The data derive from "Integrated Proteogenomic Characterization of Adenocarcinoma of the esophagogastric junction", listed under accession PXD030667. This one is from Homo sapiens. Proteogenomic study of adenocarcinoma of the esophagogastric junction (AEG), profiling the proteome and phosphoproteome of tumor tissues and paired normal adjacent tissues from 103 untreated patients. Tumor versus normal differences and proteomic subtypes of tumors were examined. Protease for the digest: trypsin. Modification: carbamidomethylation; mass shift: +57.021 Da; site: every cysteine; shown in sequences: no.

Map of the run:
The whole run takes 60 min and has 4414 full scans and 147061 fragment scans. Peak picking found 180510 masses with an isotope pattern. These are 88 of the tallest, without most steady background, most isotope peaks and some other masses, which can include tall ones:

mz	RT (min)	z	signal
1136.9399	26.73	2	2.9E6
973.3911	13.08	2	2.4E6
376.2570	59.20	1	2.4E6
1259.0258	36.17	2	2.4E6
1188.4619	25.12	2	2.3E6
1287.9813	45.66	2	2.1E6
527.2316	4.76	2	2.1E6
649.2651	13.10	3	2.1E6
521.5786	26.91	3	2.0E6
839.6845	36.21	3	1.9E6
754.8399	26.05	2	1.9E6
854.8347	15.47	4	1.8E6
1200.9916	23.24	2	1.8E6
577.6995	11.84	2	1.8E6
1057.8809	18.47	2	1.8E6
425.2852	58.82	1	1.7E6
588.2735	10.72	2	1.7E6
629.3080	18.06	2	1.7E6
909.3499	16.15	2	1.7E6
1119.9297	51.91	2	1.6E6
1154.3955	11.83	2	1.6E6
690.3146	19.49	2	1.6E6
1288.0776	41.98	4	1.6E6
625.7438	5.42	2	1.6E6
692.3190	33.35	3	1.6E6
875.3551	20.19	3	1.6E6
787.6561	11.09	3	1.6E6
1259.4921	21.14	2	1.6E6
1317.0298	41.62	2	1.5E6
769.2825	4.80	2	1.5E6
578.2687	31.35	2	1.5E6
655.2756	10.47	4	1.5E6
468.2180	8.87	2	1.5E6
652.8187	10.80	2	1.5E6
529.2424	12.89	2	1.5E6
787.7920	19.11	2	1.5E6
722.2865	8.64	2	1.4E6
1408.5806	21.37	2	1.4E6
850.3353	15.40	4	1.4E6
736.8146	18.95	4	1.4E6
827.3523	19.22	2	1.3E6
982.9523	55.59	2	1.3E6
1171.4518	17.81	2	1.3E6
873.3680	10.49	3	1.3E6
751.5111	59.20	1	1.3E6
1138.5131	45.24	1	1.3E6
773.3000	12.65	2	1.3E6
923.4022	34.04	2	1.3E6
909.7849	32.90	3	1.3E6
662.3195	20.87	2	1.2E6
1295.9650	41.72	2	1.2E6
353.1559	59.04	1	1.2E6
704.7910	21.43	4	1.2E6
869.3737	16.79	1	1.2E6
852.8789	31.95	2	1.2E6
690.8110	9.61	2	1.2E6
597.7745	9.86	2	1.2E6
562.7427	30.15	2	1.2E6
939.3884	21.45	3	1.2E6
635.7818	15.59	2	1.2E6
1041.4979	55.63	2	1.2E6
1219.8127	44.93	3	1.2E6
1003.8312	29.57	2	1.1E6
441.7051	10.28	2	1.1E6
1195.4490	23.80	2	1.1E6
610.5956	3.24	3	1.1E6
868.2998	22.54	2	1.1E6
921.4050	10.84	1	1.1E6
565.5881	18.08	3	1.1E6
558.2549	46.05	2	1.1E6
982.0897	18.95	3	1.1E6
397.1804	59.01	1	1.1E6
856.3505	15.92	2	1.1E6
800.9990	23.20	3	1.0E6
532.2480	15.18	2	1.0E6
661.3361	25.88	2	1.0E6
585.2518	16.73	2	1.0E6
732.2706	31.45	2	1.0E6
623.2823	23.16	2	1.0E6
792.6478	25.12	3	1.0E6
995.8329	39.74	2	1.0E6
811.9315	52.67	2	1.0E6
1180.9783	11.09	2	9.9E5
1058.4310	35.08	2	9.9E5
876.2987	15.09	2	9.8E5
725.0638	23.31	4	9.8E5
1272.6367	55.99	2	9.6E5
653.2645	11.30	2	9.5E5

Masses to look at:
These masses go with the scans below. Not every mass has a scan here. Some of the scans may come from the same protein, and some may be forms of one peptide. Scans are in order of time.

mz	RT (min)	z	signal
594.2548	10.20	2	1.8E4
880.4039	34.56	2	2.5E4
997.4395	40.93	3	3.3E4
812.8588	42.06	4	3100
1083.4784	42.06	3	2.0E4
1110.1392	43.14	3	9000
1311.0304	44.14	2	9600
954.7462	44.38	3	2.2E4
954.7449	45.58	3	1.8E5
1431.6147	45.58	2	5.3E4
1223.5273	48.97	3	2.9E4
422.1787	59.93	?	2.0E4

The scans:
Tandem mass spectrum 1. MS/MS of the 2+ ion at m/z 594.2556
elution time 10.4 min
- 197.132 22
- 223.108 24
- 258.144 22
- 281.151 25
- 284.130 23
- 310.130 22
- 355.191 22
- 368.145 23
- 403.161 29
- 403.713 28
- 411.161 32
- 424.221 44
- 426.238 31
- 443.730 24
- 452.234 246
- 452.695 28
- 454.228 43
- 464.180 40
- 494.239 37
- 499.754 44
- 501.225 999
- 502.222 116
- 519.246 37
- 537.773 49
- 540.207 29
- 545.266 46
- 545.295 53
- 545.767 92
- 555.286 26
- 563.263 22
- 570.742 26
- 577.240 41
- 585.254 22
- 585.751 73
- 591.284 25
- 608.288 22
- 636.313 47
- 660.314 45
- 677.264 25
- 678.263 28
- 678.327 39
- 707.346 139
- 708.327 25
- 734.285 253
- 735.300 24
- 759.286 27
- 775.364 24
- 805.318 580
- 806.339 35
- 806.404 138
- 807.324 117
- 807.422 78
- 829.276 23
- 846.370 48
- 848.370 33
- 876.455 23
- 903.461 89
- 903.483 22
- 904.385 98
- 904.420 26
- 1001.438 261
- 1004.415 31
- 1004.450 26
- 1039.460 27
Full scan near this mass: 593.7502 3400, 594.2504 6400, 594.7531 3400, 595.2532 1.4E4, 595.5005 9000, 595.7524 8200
Possible sequences: {"GEPVAGHES[+79.9663]PK": "near certain, 99%"}
Fragment annotation:
- 197.132 22 none
- 223.108 24 none
- 258.144 22 none
- 281.151 25 none
- 284.130 23 none
- 310.130 22 none
- 355.191 22 none
- 368.145 23 none
- 403.161 29 y7++
- 403.713 28 y8-H3PO4++
- 411.161 32 y3
- 424.221 44 none
- 426.238 31 none
- 443.730 24 none
- 452.234 246 y9-H3PO4++
- 452.695 28 y8++
- 454.228 43 b5
- 464.180 40 none
- 494.239 37 none
- 499.754 44 none
- 501.225 999 y9++
- 502.222 116 none
- 519.246 37 none
- 537.773 49 none
- 540.207 29 y4
- 545.266 46 prec-H3PO4++
- 545.295 53 none
- 545.767 92 none
- 555.286 26 none
- 563.263 22 none
- 570.742 26 none
- 577.240 41 none
- 585.254 22 prec-H2O++
- 585.751 73 prec-NH3++
- 591.284 25 PVAGHE internal
- 608.288 22 none
- 636.313 47 y6-H3PO4
- 660.314 45 none
- 677.264 25 y5
- 678.263 28 none
- 678.327 39 none
- 707.346 139 y7-H3PO4
- 708.327 25 none
- 734.285 253 y6
- 735.300 24 none
- 759.286 27 none
- 775.364 24 none
- 805.318 580 y7
- 806.339 35 none
- 806.404 138 y8-H3PO4
- 807.324 117 none
- 807.422 78 none
- 829.276 23 none
- 846.370 48 b9-H3PO4
- 848.370 33 none
- 876.455 23 none
- 903.461 89 y9-H3PO4
- 903.483 22 none
- 904.385 98 y8
- 904.420 26 none
- 1001.438 261 y9
- 1004.415 31 none
- 1004.450 26 none
- 1039.460 27 none

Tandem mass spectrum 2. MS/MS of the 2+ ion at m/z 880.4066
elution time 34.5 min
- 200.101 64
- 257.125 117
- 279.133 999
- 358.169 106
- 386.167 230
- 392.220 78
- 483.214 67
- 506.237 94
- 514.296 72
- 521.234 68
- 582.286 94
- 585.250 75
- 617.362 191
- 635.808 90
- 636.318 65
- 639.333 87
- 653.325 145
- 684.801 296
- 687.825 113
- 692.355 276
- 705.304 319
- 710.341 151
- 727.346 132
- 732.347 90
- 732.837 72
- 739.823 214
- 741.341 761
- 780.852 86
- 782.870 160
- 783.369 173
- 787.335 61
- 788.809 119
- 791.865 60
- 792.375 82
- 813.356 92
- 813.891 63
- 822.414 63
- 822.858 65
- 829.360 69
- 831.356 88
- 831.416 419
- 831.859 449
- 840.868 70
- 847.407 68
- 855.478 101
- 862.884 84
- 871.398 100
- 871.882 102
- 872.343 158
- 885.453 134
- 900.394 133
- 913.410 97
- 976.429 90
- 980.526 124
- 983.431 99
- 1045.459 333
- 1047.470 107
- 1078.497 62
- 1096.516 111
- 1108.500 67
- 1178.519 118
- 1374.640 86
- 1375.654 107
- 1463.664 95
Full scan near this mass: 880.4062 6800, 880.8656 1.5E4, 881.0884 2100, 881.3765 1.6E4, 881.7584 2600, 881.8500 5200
Possible sequences: {"AQGEPVAGHES[+79.9663]PKIPY": "near certain, 99%"}
Fragment annotation:
- 200.101 64 b2
- 257.125 117 b3
- 279.133 999 y2
- 358.169 106 a4
- 386.167 230 b4
- 392.220 78 y3
- 483.214 67 b5
- 506.237 94 S[+79.9663]PKI internal
- 514.296 72 none
- 521.234 68 none
- 582.286 94 b6
- 585.250 75 none
- 617.362 191 y5
- 635.808 90 b13-H3PO4++
- 636.318 65 none
- 639.333 87 none
- 653.325 145 b7
- 684.801 296 b13++
- 687.825 113 y12++
- 692.355 276 b14-H3PO4++
- 705.304 319 none
- 710.341 151 b8
- 727.346 132 none
- 732.347 90 b14-H2O++
- 732.837 72 b14-NH3++
- 739.823 214 none
- 741.341 761 b14++
- 780.852 86 y14++
- 782.870 160 none
- 783.369 173 none
- 787.335 61 none
- 788.809 119 none
- 791.865 60 none
- 792.375 82 none
- 813.356 92 none
- 813.891 63 none
- 822.414 63 none
- 822.858 65 none
- 829.360 69 none
- 831.356 88 none
- 831.416 419 prec-H3PO4++
- 831.859 449 none
- 840.868 70 none
- 847.407 68 b9
- 855.478 101 none
- 862.884 84 none
- 871.398 100 prec-H2O++
- 871.882 102 prec-NH3++
- 872.343 158 none
- 885.453 134 none
- 900.394 133 none
- 913.410 97 y7
- 976.429 90 b10
- 980.526 124 none
- 983.431 99 none
- 1045.459 333 b11-H3PO4
- 1047.470 107 none
- 1078.497 62 none
- 1096.516 111 none
- 1108.500 67 none
- 1178.519 118 y10
- 1374.640 86 y12
- 1375.654 107 y12 13C
- 1463.664 95 b14-H2O

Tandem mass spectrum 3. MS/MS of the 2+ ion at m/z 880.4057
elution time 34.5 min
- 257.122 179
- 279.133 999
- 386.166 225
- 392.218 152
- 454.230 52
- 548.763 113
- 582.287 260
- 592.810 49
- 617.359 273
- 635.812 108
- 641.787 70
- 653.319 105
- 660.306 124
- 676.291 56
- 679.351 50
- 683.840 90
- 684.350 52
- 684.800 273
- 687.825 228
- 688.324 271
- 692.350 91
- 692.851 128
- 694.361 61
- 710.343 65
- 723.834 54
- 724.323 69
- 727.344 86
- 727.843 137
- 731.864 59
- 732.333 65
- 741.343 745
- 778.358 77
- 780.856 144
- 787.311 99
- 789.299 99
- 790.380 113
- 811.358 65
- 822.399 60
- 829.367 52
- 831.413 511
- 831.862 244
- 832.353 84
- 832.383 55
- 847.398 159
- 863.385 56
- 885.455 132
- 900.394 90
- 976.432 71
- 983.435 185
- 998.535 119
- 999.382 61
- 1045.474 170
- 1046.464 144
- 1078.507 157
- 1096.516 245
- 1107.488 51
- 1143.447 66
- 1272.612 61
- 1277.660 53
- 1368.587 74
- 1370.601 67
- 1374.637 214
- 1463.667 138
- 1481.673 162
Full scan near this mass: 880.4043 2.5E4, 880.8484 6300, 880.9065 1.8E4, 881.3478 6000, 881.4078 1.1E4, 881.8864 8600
Same precursor as scan 2 and at about the same time. Shared peaks include scan 2's b13++, b14++, y2, y3, y5, y12, y12++ and y14++.
Possible sequences: {"AQGEPVAGHES[+79.9663]PKIPY": "near certain, 99%"}
Fragment annotation:
- 257.122 179 b3
- 279.133 999 y2
- 386.166 225 b4
- 392.218 152 y3
- 454.230 52 none
- 548.763 113 none
- 582.287 260 b6
- 592.810 49 none
- 617.359 273 y5
- 635.812 108 b13-H3PO4++
- 641.787 70 none
- 653.319 105 b7
- 660.306 124 none
- 676.291 56 b13-NH3++
- 679.351 50 none
- 683.840 90 none
- 684.350 52 none
- 684.800 273 b13++
- 687.825 228 y12++
- 688.324 271 y12++ 13C
- 692.350 91 b14-H3PO4++
- 692.851 128 b14-H3PO4++ 13C
- 694.361 61 none
- 710.343 65 b8
- 723.834 54 none
- 724.323 69 none
- 727.344 86 none
- 727.843 137 none
- 731.864 59 y14-H3PO4++
- 732.333 65 b14-H2O++
- 741.343 745 b14++
- 778.358 77 none
- 780.856 144 y14++
- 787.311 99 none
- 789.299 99 none
- 790.380 113 none
- 811.358 65 none
- 822.399 60 none
- 829.367 52 none
- 831.413 511 prec-H3PO4++
- 831.862 244 none
- 832.353 84 none
- 832.383 55 none
- 847.398 159 b9
- 863.385 56 none
- 885.455 132 none
- 900.394 90 none
- 976.432 71 b10
- 983.435 185 none
- 998.535 119 none
- 999.382 61 none
- 1045.474 170 b11-H3PO4
- 1046.464 144 none
- 1078.507 157 none
- 1096.516 245 none
- 1107.488 51 y9
- 1143.447 66 b11
- 1272.612 61 none
- 1277.660 53 none
- 1368.587 74 b13
- 1370.601 67 none
- 1374.637 214 y12
- 1463.667 138 b14-H2O
- 1481.673 162 b14

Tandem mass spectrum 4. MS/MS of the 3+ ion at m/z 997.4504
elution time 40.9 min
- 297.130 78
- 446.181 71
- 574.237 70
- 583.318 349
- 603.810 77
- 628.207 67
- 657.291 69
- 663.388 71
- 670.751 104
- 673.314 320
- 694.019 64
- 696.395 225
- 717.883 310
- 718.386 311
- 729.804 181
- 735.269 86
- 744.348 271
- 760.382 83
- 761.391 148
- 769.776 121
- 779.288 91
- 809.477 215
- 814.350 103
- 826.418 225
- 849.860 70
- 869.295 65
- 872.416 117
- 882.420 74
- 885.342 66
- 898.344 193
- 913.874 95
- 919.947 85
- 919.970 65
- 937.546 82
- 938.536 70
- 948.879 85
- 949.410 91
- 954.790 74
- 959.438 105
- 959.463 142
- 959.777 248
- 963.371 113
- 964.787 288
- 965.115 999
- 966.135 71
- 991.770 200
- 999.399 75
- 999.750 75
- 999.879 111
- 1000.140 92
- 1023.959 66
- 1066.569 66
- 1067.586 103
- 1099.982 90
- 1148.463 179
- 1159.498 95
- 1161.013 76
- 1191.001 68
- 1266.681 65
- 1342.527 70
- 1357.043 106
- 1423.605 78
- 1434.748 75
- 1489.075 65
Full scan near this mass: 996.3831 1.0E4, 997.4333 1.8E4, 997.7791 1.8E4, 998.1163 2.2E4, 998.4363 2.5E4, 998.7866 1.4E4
Possible sequences: {"KDSDQVAQS[+79.9663]DGEESPAAEEQLLGEHIK": "likely, 65%", "KDSDQVAQSDGEES[+79.9663]PAAEEQLLGEHIK": "long shot, 30%"}
Fragment annotation (first sequence):
- 297.130 78 none
- 446.181 71 b4
- 574.237 70 b5
- 583.318 349 y5
- 603.810 77 none
- 628.207 67 none
- 657.291 69 none
- 663.388 71 none
- 670.751 104 b12++
- 673.314 320 b6
- 694.019 64 none
- 696.395 225 y6
- 717.883 310 y13++
- 718.386 311 y13++ 13C
- 729.804 181 b14-H3PO4++
- 735.269 86 b13++
- 744.348 271 b7
- 760.382 83 none
- 761.391 148 y14++
- 769.776 121 b14-H2O++
- 779.288 91 none
- 809.477 215 y7
- 814.350 103 none
- 826.418 225 none
- 849.860 70 none
- 869.295 65 none
- 872.416 117 b8
- 882.420 74 none
- 885.342 66 none
- 898.344 193 b17++
- 913.874 95 b18-H3PO4++
- 919.947 85 none
- 919.970 65 none
- 937.546 82 y8
- 938.536 70 none
- 948.879 85 none
- 949.410 91 none
- 954.790 74 none
- 959.438 105 none
- 959.463 142 none
- 959.777 248 none
- 963.371 113 none
- 964.787 288 prec-H3PO4+++
- 965.115 999 none
- 966.135 71 none
- 991.770 200 prec-NH3+++
- 999.399 75 none
- 999.750 75 none
- 999.879 111 none
- 1000.140 92 none
- 1023.959 66 none
- 1066.569 66 y9
- 1067.586 103 none
- 1099.982 90 none
- 1148.463 179 none
- 1159.498 95 y21++
- 1161.013 76 none
- 1191.001 68 none
- 1266.681 65 y11
- 1342.527 70 none
- 1357.043 106 b25-H2O++
- 1423.605 78 none
- 1434.748 75 y13
- 1489.075 65 none

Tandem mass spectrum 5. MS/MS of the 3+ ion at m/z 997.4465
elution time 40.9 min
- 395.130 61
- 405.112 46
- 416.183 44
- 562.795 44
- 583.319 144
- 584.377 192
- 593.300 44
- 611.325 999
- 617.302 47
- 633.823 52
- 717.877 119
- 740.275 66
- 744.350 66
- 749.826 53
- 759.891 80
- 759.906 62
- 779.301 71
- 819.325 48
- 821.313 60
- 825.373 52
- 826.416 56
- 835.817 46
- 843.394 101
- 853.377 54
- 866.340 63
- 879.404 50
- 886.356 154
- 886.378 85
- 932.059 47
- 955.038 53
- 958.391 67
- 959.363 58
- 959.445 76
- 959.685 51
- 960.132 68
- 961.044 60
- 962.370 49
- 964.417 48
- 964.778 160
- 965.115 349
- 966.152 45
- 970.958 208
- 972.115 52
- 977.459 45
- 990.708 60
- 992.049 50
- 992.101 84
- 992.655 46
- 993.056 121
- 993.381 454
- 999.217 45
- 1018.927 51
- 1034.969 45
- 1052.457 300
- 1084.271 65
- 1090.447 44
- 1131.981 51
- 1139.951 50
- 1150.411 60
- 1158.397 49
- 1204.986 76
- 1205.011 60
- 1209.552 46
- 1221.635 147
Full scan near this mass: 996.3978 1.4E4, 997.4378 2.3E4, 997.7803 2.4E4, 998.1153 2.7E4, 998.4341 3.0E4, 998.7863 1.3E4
Possible sequences: {"KDSDQVAQSDGEES[+79.9663]PAAEEQLLGEHIK": "toss-up, 55%"}
Fragment annotation:
- 395.130 61 none
- 405.112 46 none
- 416.183 44 none
- 562.795 44 none
- 583.319 144 y5
- 584.377 192 none
- 593.300 44 none
- 611.325 999 none
- 617.302 47 none
- 633.823 52 none
- 717.877 119 y13++
- 740.275 66 none
- 744.350 66 b7
- 749.826 53 none
- 759.891 80 none
- 759.906 62 none
- 779.301 71 none
- 819.325 48 none
- 821.313 60 none
- 825.373 52 none
- 826.416 56 none
- 835.817 46 none
- 843.394 101 none
- 853.377 54 none
- 866.340 63 none
- 879.404 50 none
- 886.356 154 none
- 886.378 85 none
- 932.059 47 none
- 955.038 53 none
- 958.391 67 none
- 959.363 58 none
- 959.445 76 b9
- 959.685 51 none
- 960.132 68 none
- 961.044 60 none
- 962.370 49 none
- 964.417 48 none
- 964.778 160 prec-H3PO4+++
- 965.115 349 prec-H3PO4+++ 13C
- 966.152 45 none
- 970.958 208 none
- 972.115 52 none
- 977.459 45 none
- 990.708 60 none
- 992.049 50 none
- 992.101 84 none
- 992.655 46 none
- 993.056 121 none
- 993.381 454 none
- 999.217 45 none
- 1018.927 51 none
- 1034.969 45 none
- 1052.457 300 none
- 1084.271 65 none
- 1090.447 44 none
- 1131.981 51 none
- 1139.951 50 none
- 1150.411 60 none
- 1158.397 49 none
- 1204.986 76 none
- 1205.011 60 none
- 1209.552 46 none
- 1221.635 147 none

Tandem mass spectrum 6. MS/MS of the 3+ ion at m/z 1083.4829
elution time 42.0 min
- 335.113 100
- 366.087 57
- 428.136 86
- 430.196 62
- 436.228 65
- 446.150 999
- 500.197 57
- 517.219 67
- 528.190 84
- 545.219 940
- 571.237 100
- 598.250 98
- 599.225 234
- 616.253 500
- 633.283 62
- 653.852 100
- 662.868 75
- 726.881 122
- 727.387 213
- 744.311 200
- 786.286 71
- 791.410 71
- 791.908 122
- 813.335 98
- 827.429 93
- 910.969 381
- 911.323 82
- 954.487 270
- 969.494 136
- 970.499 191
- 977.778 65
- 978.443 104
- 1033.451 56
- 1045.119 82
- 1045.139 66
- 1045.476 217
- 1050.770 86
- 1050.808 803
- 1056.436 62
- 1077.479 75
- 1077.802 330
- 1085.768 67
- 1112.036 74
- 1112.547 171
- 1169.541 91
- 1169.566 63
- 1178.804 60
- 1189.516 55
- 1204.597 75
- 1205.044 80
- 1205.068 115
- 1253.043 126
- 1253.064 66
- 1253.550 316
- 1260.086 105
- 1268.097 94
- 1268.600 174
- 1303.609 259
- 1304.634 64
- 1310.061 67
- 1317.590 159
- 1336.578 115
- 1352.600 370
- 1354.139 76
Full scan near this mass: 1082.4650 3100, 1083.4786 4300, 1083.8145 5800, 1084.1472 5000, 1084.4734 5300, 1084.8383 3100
Possible sequences: {"DSDQVAQS[+79.9663]DGEESPAAEEQLLGEHIKEEK": "very likely, 90%"}
Fragment annotation:
- 335.113 100 none
- 366.087 57 none
- 428.136 86 b4-H2O
- 430.196 62 none
- 436.228 65 none
- 446.150 999 b4
- 500.197 57 none
- 517.219 67 none
- 528.190 84 b5-NH3
- 545.219 940 b5
- 571.237 100 none
- 598.250 98 b6-H2O
- 599.225 234 b6-NH3
- 616.253 500 b6
- 633.283 62 none
- 653.852 100 y11-NH3++
- 662.868 75 none
- 726.881 122 y12++
- 727.387 213 y12++ 13C
- 744.311 200 b7
- 786.286 71 none
- 791.410 71 y13++
- 791.908 122 y13++ 13C
- 813.335 98 b8-H3PO4
- 827.429 93 none
- 910.969 381 y16++
- 911.323 82 b8
- 954.487 270 y17++
- 969.494 136 y8
- 970.499 191 none
- 977.778 65 y26+++
- 978.443 104 none
- 1033.451 56 none
- 1045.119 82 none
- 1045.139 66 none
- 1045.476 217 none
- 1050.770 86 none
- 1050.808 803 prec-H3PO4+++
- 1056.436 62 none
- 1077.479 75 prec-H2O+++
- 1077.802 330 prec-NH3+++
- 1085.768 67 none
- 1112.036 74 y20++
- 1112.547 171 y20++ 13C
- 1169.541 91 none
- 1169.566 63 y21++
- 1178.804 60 none
- 1189.516 55 none
- 1204.597 75 none
- 1205.044 80 none
- 1205.068 115 none
- 1253.043 126 b24-H3PO4++
- 1253.064 66 y22++
- 1253.550 316 b24-H3PO4++ 13C
- 1260.086 105 none
- 1268.097 94 y23-H3PO4++
- 1268.600 174 y23-H3PO4++ 13C
- 1303.609 259 y24-H3PO4++
- 1304.634 64 none
- 1310.061 67 none
- 1317.590 159 none
- 1336.578 115 none
- 1352.600 370 y24++
- 1354.139 76 none

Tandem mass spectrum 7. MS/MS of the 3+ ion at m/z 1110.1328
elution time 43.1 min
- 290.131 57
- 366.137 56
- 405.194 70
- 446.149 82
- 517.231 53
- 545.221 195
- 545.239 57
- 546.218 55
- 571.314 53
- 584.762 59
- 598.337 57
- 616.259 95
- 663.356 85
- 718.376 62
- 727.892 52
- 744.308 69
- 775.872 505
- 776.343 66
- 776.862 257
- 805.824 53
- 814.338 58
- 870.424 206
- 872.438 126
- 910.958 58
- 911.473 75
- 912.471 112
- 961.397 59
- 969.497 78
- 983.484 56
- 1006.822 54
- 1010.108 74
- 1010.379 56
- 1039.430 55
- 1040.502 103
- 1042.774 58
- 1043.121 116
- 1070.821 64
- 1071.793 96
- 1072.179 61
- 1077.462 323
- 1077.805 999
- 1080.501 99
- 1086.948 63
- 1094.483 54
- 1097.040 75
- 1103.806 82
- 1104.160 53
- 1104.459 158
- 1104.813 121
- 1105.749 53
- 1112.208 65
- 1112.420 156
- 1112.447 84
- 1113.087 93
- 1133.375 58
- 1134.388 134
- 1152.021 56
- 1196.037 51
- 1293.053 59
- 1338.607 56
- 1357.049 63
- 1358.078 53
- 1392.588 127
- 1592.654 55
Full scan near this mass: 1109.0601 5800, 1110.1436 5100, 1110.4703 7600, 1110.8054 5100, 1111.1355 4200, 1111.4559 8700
Against scan 6, the neutral mass is about 79.95 Da heavier. Shared peaks include scan 6's b4, b5, b6, b7, y8 and y16++. Shifted by that mass, divided by the ion's charge: that scan's y20++ to 1152.02, y22++ to 1293.05, y24++ to 1392.59.
Possible sequences: {"DSDQVAQS[+79.9663]DGEES[+79.9663]PAAEEQLLGEHIKEEK": "very likely, 90%"}
Fragment annotation:
- 290.131 57 none
- 366.137 56 none
- 405.194 70 y3
- 446.149 82 b4
- 517.231 53 none
- 545.221 195 b5
- 545.239 57 none
- 546.218 55 none
- 571.314 53 none
- 584.762 59 none
- 598.337 57 y10++
- 616.259 95 b6
- 663.356 85 none
- 718.376 62 y12-NH3++
- 727.892 52 none
- 744.308 69 b7
- 775.872 505 none
- 776.343 66 none
- 776.862 257 none
- 805.824 53 none
- 814.338 58 none
- 870.424 206 none
- 872.438 126 none
- 910.958 58 y16++
- 911.473 75 none
- 912.471 112 y7
- 961.397 59 none
- 969.497 78 y8
- 983.484 56 none
- 1006.822 54 none
- 1010.108 74 none
- 1010.379 56 none
- 1039.430 55 none
- 1040.502 103 none
- 1042.774 58 y27+++
- 1043.121 116 none
- 1070.821 64 none
- 1071.793 96 none
- 1072.179 61 none
- 1077.462 323 prec-H3PO4+++
- 1077.805 999 prec-H3PO4+++ 13C
- 1080.501 99 none
- 1086.948 63 none
- 1094.483 54 none
- 1097.040 75 none
- 1103.806 82 none
- 1104.160 53 none
- 1104.459 158 prec-NH3+++
- 1104.813 121 none
- 1105.749 53 none
- 1112.208 65 none
- 1112.420 156 none
- 1112.447 84 none
- 1113.087 93 none
- 1133.375 58 none
- 1134.388 134 none
- 1152.021 56 y20++
- 1196.037 51 none
- 1293.053 59 y22++
- 1338.607 56 none
- 1357.049 63 y23++
- 1358.078 53 none
- 1392.588 127 y24++
- 1592.654 55 none

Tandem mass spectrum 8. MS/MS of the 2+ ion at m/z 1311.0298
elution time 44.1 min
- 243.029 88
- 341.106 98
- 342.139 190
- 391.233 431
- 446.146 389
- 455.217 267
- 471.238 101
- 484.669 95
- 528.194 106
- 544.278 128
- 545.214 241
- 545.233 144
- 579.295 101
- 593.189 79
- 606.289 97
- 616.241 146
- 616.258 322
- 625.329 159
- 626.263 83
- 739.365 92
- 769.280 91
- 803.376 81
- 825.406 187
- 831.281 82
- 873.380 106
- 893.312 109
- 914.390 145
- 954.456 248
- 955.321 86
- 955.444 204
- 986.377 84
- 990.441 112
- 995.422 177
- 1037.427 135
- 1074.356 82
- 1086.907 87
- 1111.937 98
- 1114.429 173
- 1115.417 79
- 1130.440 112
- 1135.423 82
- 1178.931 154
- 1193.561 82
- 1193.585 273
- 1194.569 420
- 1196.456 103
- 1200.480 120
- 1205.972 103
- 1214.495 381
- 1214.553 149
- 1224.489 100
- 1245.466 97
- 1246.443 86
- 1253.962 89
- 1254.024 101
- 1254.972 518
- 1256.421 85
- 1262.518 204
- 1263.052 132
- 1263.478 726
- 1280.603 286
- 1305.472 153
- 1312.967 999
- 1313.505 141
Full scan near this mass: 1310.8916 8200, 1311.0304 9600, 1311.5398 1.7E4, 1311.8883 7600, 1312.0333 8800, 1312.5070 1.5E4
Compared with scan 6, this peptide measures about 627.38 Da lighter. The peaks in common include scan 6's b4, b5 and b6.
Possible sequences: {"DSDQVAQS[+79.9663]DGEESPAAEEQLLGEH": "likely, 75%", "DSDQVAQSDGEES[+79.9663]PAAEEQLLGEH": "long shot, 15%"}
Fragment annotation (first sequence):
- 243.029 88 none
- 341.106 98 none
- 342.139 190 y3
- 391.233 431 none
- 446.146 389 b4
- 455.217 267 y4
- 471.238 101 none
- 484.669 95 none
- 528.194 106 b5-NH3
- 544.278 128 none
- 545.214 241 b5
- 545.233 144 none
- 579.295 101 none
- 593.189 79 none
- 606.289 97 none
- 616.241 146 none
- 616.258 322 b6
- 625.329 159 none
- 626.263 83 none
- 739.365 92 none
- 769.280 91 none
- 803.376 81 none
- 825.406 187 y7
- 831.281 82 none
- 873.380 106 none
- 893.312 109 b8-H2O
- 914.390 145 none
- 954.456 248 y8
- 955.321 86 none
- 955.444 204 none
- 986.377 84 none
- 990.441 112 none
- 995.422 177 none
- 1037.427 135 none
- 1074.356 82 none
- 1086.907 87 none
- 1111.937 98 none
- 1114.429 173 b11-H3PO4
- 1115.417 79 none
- 1130.440 112 none
- 1135.423 82 none
- 1178.931 154 none
- 1193.561 82 none
- 1193.585 273 y11
- 1194.569 420 none
- 1196.456 103 none
- 1200.480 120 none
- 1205.972 103 none
- 1214.495 381 none
- 1214.553 149 none
- 1224.489 100 none
- 1245.466 97 none
- 1246.443 86 none
- 1253.962 89 none
- 1254.024 101 none
- 1254.972 518 none
- 1256.421 85 none
- 1262.518 204 none
- 1263.052 132 none
- 1263.478 726 none
- 1280.603 286 y12
- 1305.472 153 none
- 1312.967 999 none
- 1313.505 141 none

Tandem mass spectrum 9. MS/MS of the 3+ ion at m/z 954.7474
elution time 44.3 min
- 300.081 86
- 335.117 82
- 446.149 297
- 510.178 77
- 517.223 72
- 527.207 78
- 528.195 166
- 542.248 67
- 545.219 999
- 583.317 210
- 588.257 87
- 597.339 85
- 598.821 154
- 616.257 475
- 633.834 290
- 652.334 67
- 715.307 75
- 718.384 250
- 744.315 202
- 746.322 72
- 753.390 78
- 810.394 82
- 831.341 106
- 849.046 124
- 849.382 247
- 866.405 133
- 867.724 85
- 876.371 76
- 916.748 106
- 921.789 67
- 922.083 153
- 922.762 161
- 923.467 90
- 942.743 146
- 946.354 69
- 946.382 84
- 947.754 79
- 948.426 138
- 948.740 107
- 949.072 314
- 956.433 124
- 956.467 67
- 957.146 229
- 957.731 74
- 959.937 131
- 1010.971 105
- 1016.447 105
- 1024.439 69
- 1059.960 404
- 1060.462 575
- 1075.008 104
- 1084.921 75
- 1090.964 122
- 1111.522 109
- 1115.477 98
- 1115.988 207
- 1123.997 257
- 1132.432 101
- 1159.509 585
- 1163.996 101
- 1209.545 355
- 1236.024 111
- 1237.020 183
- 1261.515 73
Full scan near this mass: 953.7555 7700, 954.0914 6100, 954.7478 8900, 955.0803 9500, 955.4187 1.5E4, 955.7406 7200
Compared with scan 6, the neutral mass is about 386.21 Da lighter. Recurring here: that scan's b4, b5, b6 and b7. Moved by the same mass, divided by the ion's charge: that scan's y22++ to 1059.96 (y19++ here), y24++ to 1159.51 (y21++ here), y26+++ to 849.05 (y23+++ here).
Possible sequences: {"DSDQVAQSDGEES[+79.9663]PAAEEQLLGEHIK": "very likely, 90%"}
Fragment annotation:
- 300.081 86 b3-H2O
- 335.117 82 none
- 446.149 297 b4
- 510.178 77 none
- 517.223 72 a5
- 527.207 78 b5-H2O
- 528.195 166 b5-NH3
- 542.248 67 none
- 545.219 999 b5
- 583.317 210 y5
- 588.257 87 a6
- 597.339 85 none
- 598.821 154 none
- 616.257 475 b6
- 633.834 290 y11++
- 652.334 67 none
- 715.307 75 none
- 718.384 250 none
- 744.315 202 b7
- 746.322 72 none
- 753.390 78 none
- 810.394 82 none
- 831.341 106 b8
- 849.046 124 y23+++
- 849.382 247 y23+++ 13C
- 866.405 133 none
- 867.724 85 none
- 876.371 76 none
- 916.748 106 none
- 921.789 67 none
- 922.083 153 prec-H3PO4+++
- 922.762 161 none
- 923.467 90 none
- 942.743 146 none
- 946.354 69 none
- 946.382 84 b9
- 947.754 79 none
- 948.426 138 none
- 948.740 107 prec-H2O+++
- 949.072 314 prec-NH3+++
- 956.433 124 none
- 956.467 67 none
- 957.146 229 none
- 957.731 74 none
- 959.937 131 none
- 1010.971 105 y19-H3PO4++
- 1016.447 105 y18++
- 1024.439 69 none
- 1059.960 404 y19++
- 1060.462 575 y19++ 13C
- 1075.008 104 y20-H3PO4++
- 1084.921 75 none
- 1090.964 122 none
- 1111.522 109 none
- 1115.477 98 y20-NH3++
- 1115.988 207 y20-NH3++ 13C
- 1123.997 257 y20++
- 1132.432 101 b11
- 1159.509 585 y21++
- 1163.996 101 none
- 1209.545 355 none
- 1236.024 111 none
- 1237.020 183 none
- 1261.515 73 none

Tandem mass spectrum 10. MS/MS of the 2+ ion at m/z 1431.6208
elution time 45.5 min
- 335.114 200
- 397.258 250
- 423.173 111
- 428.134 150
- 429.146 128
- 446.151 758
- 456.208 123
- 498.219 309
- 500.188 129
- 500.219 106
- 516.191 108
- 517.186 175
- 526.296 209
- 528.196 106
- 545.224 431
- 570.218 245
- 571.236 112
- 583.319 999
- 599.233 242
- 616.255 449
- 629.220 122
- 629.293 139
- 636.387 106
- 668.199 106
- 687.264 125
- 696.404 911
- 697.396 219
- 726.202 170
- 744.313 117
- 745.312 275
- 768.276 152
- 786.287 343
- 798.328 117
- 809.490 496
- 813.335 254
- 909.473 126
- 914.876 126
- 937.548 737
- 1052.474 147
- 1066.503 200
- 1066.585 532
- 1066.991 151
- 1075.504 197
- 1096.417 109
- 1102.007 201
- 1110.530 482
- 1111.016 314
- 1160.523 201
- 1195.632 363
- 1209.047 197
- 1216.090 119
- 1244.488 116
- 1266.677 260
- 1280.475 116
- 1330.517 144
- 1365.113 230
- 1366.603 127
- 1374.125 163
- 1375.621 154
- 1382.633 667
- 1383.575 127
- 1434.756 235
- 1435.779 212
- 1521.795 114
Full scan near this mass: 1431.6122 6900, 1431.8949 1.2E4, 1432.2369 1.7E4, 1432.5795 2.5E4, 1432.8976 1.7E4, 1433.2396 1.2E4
The same neutral mass as scan 9, at another charge. A modification may sit on another residue here, which would move the fragments between the two sites. Shared peaks include scan 9's b4, b5, b6, b7 and y5.
Possible sequences: {"DSDQVAQS[+79.9663]DGEESPAAEEQLLGEHIK": "very likely, 85%", "DSDQVAQSDGEES[+79.9663]PAAEEQLLGEHIK": "long shot, 15%"}
Fragment annotation (first sequence):
- 335.114 200 none
- 397.258 250 y3
- 423.173 111 none
- 428.134 150 b4-H2O
- 429.146 128 none
- 446.151 758 b4
- 456.208 123 none
- 498.219 309 PAAEE internal
- 500.188 129 none
- 500.219 106 none
- 516.191 108 none
- 517.186 175 none
- 526.296 209 y4
- 528.196 106 b5-NH3
- 545.224 431 b5
- 570.218 245 none
- 571.236 112 none
- 583.319 999 y5
- 599.233 242 b6-NH3
- 616.255 449 b6
- 629.220 122 none
- 629.293 139 none
- 636.387 106 none
- 668.199 106 none
- 687.264 125 none
- 696.404 911 y6
- 697.396 219 none
- 726.202 170 none
- 744.313 117 b7
- 745.312 275 none
- 768.276 152 none
- 786.287 343 none
- 798.328 117 none
- 809.490 496 y7
- 813.335 254 b8-H3PO4
- 909.473 126 none
- 914.876 126 none
- 937.548 737 y8
- 1052.474 147 none
- 1066.503 200 none
- 1066.585 532 y9
- 1066.991 151 none
- 1075.504 197 none
- 1096.417 109 none
- 1102.007 201 none
- 1110.530 482 y21-H3PO4++
- 1111.016 314 none
- 1160.523 201 none
- 1195.632 363 y10
- 1209.047 197 y22++
- 1216.090 119 none
- 1244.488 116 none
- 1266.677 260 y11
- 1280.475 116 none
- 1330.517 144 b13-H3PO4
- 1365.113 230 y25-H2O++
- 1366.603 127 none
- 1374.125 163 y25++
- 1375.621 154 none
- 1382.633 667 prec-H3PO4++
- 1383.575 127 none
- 1434.756 235 y13
- 1435.779 212 none
- 1521.795 114 y14

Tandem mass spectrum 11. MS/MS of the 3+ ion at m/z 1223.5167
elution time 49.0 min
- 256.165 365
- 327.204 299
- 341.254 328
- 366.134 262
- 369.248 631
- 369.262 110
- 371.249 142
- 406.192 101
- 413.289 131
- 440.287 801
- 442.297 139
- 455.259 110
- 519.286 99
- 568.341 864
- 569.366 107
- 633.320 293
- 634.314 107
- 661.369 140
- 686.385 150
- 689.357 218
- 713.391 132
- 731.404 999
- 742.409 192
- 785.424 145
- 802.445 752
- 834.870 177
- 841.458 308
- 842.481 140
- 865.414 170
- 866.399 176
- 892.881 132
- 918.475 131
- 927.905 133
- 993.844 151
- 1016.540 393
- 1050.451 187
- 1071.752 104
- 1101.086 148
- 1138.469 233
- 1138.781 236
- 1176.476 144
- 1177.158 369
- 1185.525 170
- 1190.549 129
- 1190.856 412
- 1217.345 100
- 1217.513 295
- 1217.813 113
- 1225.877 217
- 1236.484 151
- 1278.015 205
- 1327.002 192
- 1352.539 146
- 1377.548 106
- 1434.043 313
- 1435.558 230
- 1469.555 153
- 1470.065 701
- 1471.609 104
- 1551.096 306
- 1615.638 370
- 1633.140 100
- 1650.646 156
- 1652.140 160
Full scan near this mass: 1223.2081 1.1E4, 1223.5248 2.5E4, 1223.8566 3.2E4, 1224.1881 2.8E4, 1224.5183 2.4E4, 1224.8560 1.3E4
Possible sequences: {"AALLAQYADVT[+79.9663]DEEDEADEKDDSGATTMNIGSDK": "toss-up, 50%", "AALLAQYADVTDEEDEADEKDDS[+79.9663]GATTMNIGSDK": "long shot, 25%", "AALLAQYADVTDEEDEADEKDDSGAT[+79.9663]TMNIGSDK": "long shot, 10%"}
Fragment annotation (first sequence):
- 256.165 365 b3
- 327.204 299 none
- 341.254 328 a4
- 366.134 262 none
- 369.248 631 b4
- 369.262 110 none
- 371.249 142 none
- 406.192 101 y4
- 413.289 131 none
- 440.287 801 b5
- 442.297 139 none
- 455.259 110 none
- 519.286 99 none
- 568.341 864 b6
- 569.366 107 none
- 633.320 293 y6
- 634.314 107 none
- 661.369 140 none
- 686.385 150 none
- 689.357 218 none
- 713.391 132 b7-H2O
- 731.404 999 b7
- 742.409 192 none
- 785.424 145 b8-NH3
- 802.445 752 b8
- 834.870 177 y16++
- 841.458 308 none
- 842.481 140 none
- 865.414 170 y8
- 866.399 176 none
- 892.881 132 none
- 918.475 131 none
- 927.905 133 y18++
- 993.844 151 none
- 1016.540 393 b10
- 1050.451 187 none
- 1071.752 104 none
- 1101.086 148 none
- 1138.469 233 none
- 1138.781 236 none
- 1176.476 144 none
- 1177.158 369 none
- 1185.525 170 none
- 1190.549 129 none
- 1190.856 412 prec-H3PO4+++
- 1217.345 100 none
- 1217.513 295 prec-H2O+++
- 1217.813 113 none
- 1225.877 217 none
- 1236.484 151 y23++
- 1278.015 205 y24-H3PO4++
- 1327.002 192 y24++
- 1352.539 146 none
- 1377.548 106 none
- 1434.043 313 y26++
- 1435.558 230 none
- 1469.555 153 y27++
- 1470.065 701 none
- 1471.609 104 none
- 1551.096 306 y28++
- 1615.638 370 none
- 1633.140 100 none
- 1650.646 156 y30++
- 1652.140 160 none

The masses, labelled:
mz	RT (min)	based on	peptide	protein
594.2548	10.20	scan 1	GEPVAGHES[+79.9663]PK	SEC31A
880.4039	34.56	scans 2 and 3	AQGEPVAGHES[+79.9663]PKIPY	SEC31A
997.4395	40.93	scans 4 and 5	KDSDQVAQS[+79.9663]DGEESPAAEEQLLGEHIK (site uncertain)	SEC31A
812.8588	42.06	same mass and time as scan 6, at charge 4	DSDQVAQS[+79.9663]DGEESPAAEEQLLGEHIKEEK	SEC31A
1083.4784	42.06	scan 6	DSDQVAQS[+79.9663]DGEESPAAEEQLLGEHIKEEK	SEC31A
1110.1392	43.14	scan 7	DSDQVAQS[+79.9663]DGEES[+79.9663]PAAEEQLLGEHIKEEK	SEC31A
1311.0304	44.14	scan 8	DSDQVAQS[+79.9663]DGEESPAAEEQLLGEH (site uncertain)	SEC31A
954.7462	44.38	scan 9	DSDQVAQSDGEES[+79.9663]PAAEEQLLGEHIK	SEC31A
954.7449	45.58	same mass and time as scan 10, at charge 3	DSDQVAQS[+79.9663]DGEESPAAEEQLLGEHIK (site uncertain)	SEC31A
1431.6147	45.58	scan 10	DSDQVAQS[+79.9663]DGEESPAAEEQLLGEHIK (site uncertain)	SEC31A
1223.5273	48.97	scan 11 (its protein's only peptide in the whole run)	AALLAQYADVT[+79.9663]DEEDEADEKDDSGATTMNIGSDK (site uncertain)	CCDC43 (rests on one peptide)
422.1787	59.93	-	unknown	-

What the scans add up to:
- Scans 1, 2, 3, 4, 6, 7, 8, 9 and 10: 6 peptides of Protein transport protein Sec31A (SEC31A, O94979). These scans cover residues 519-548 and 789-804 of its 1220 residues. Scan 5 may belong here too.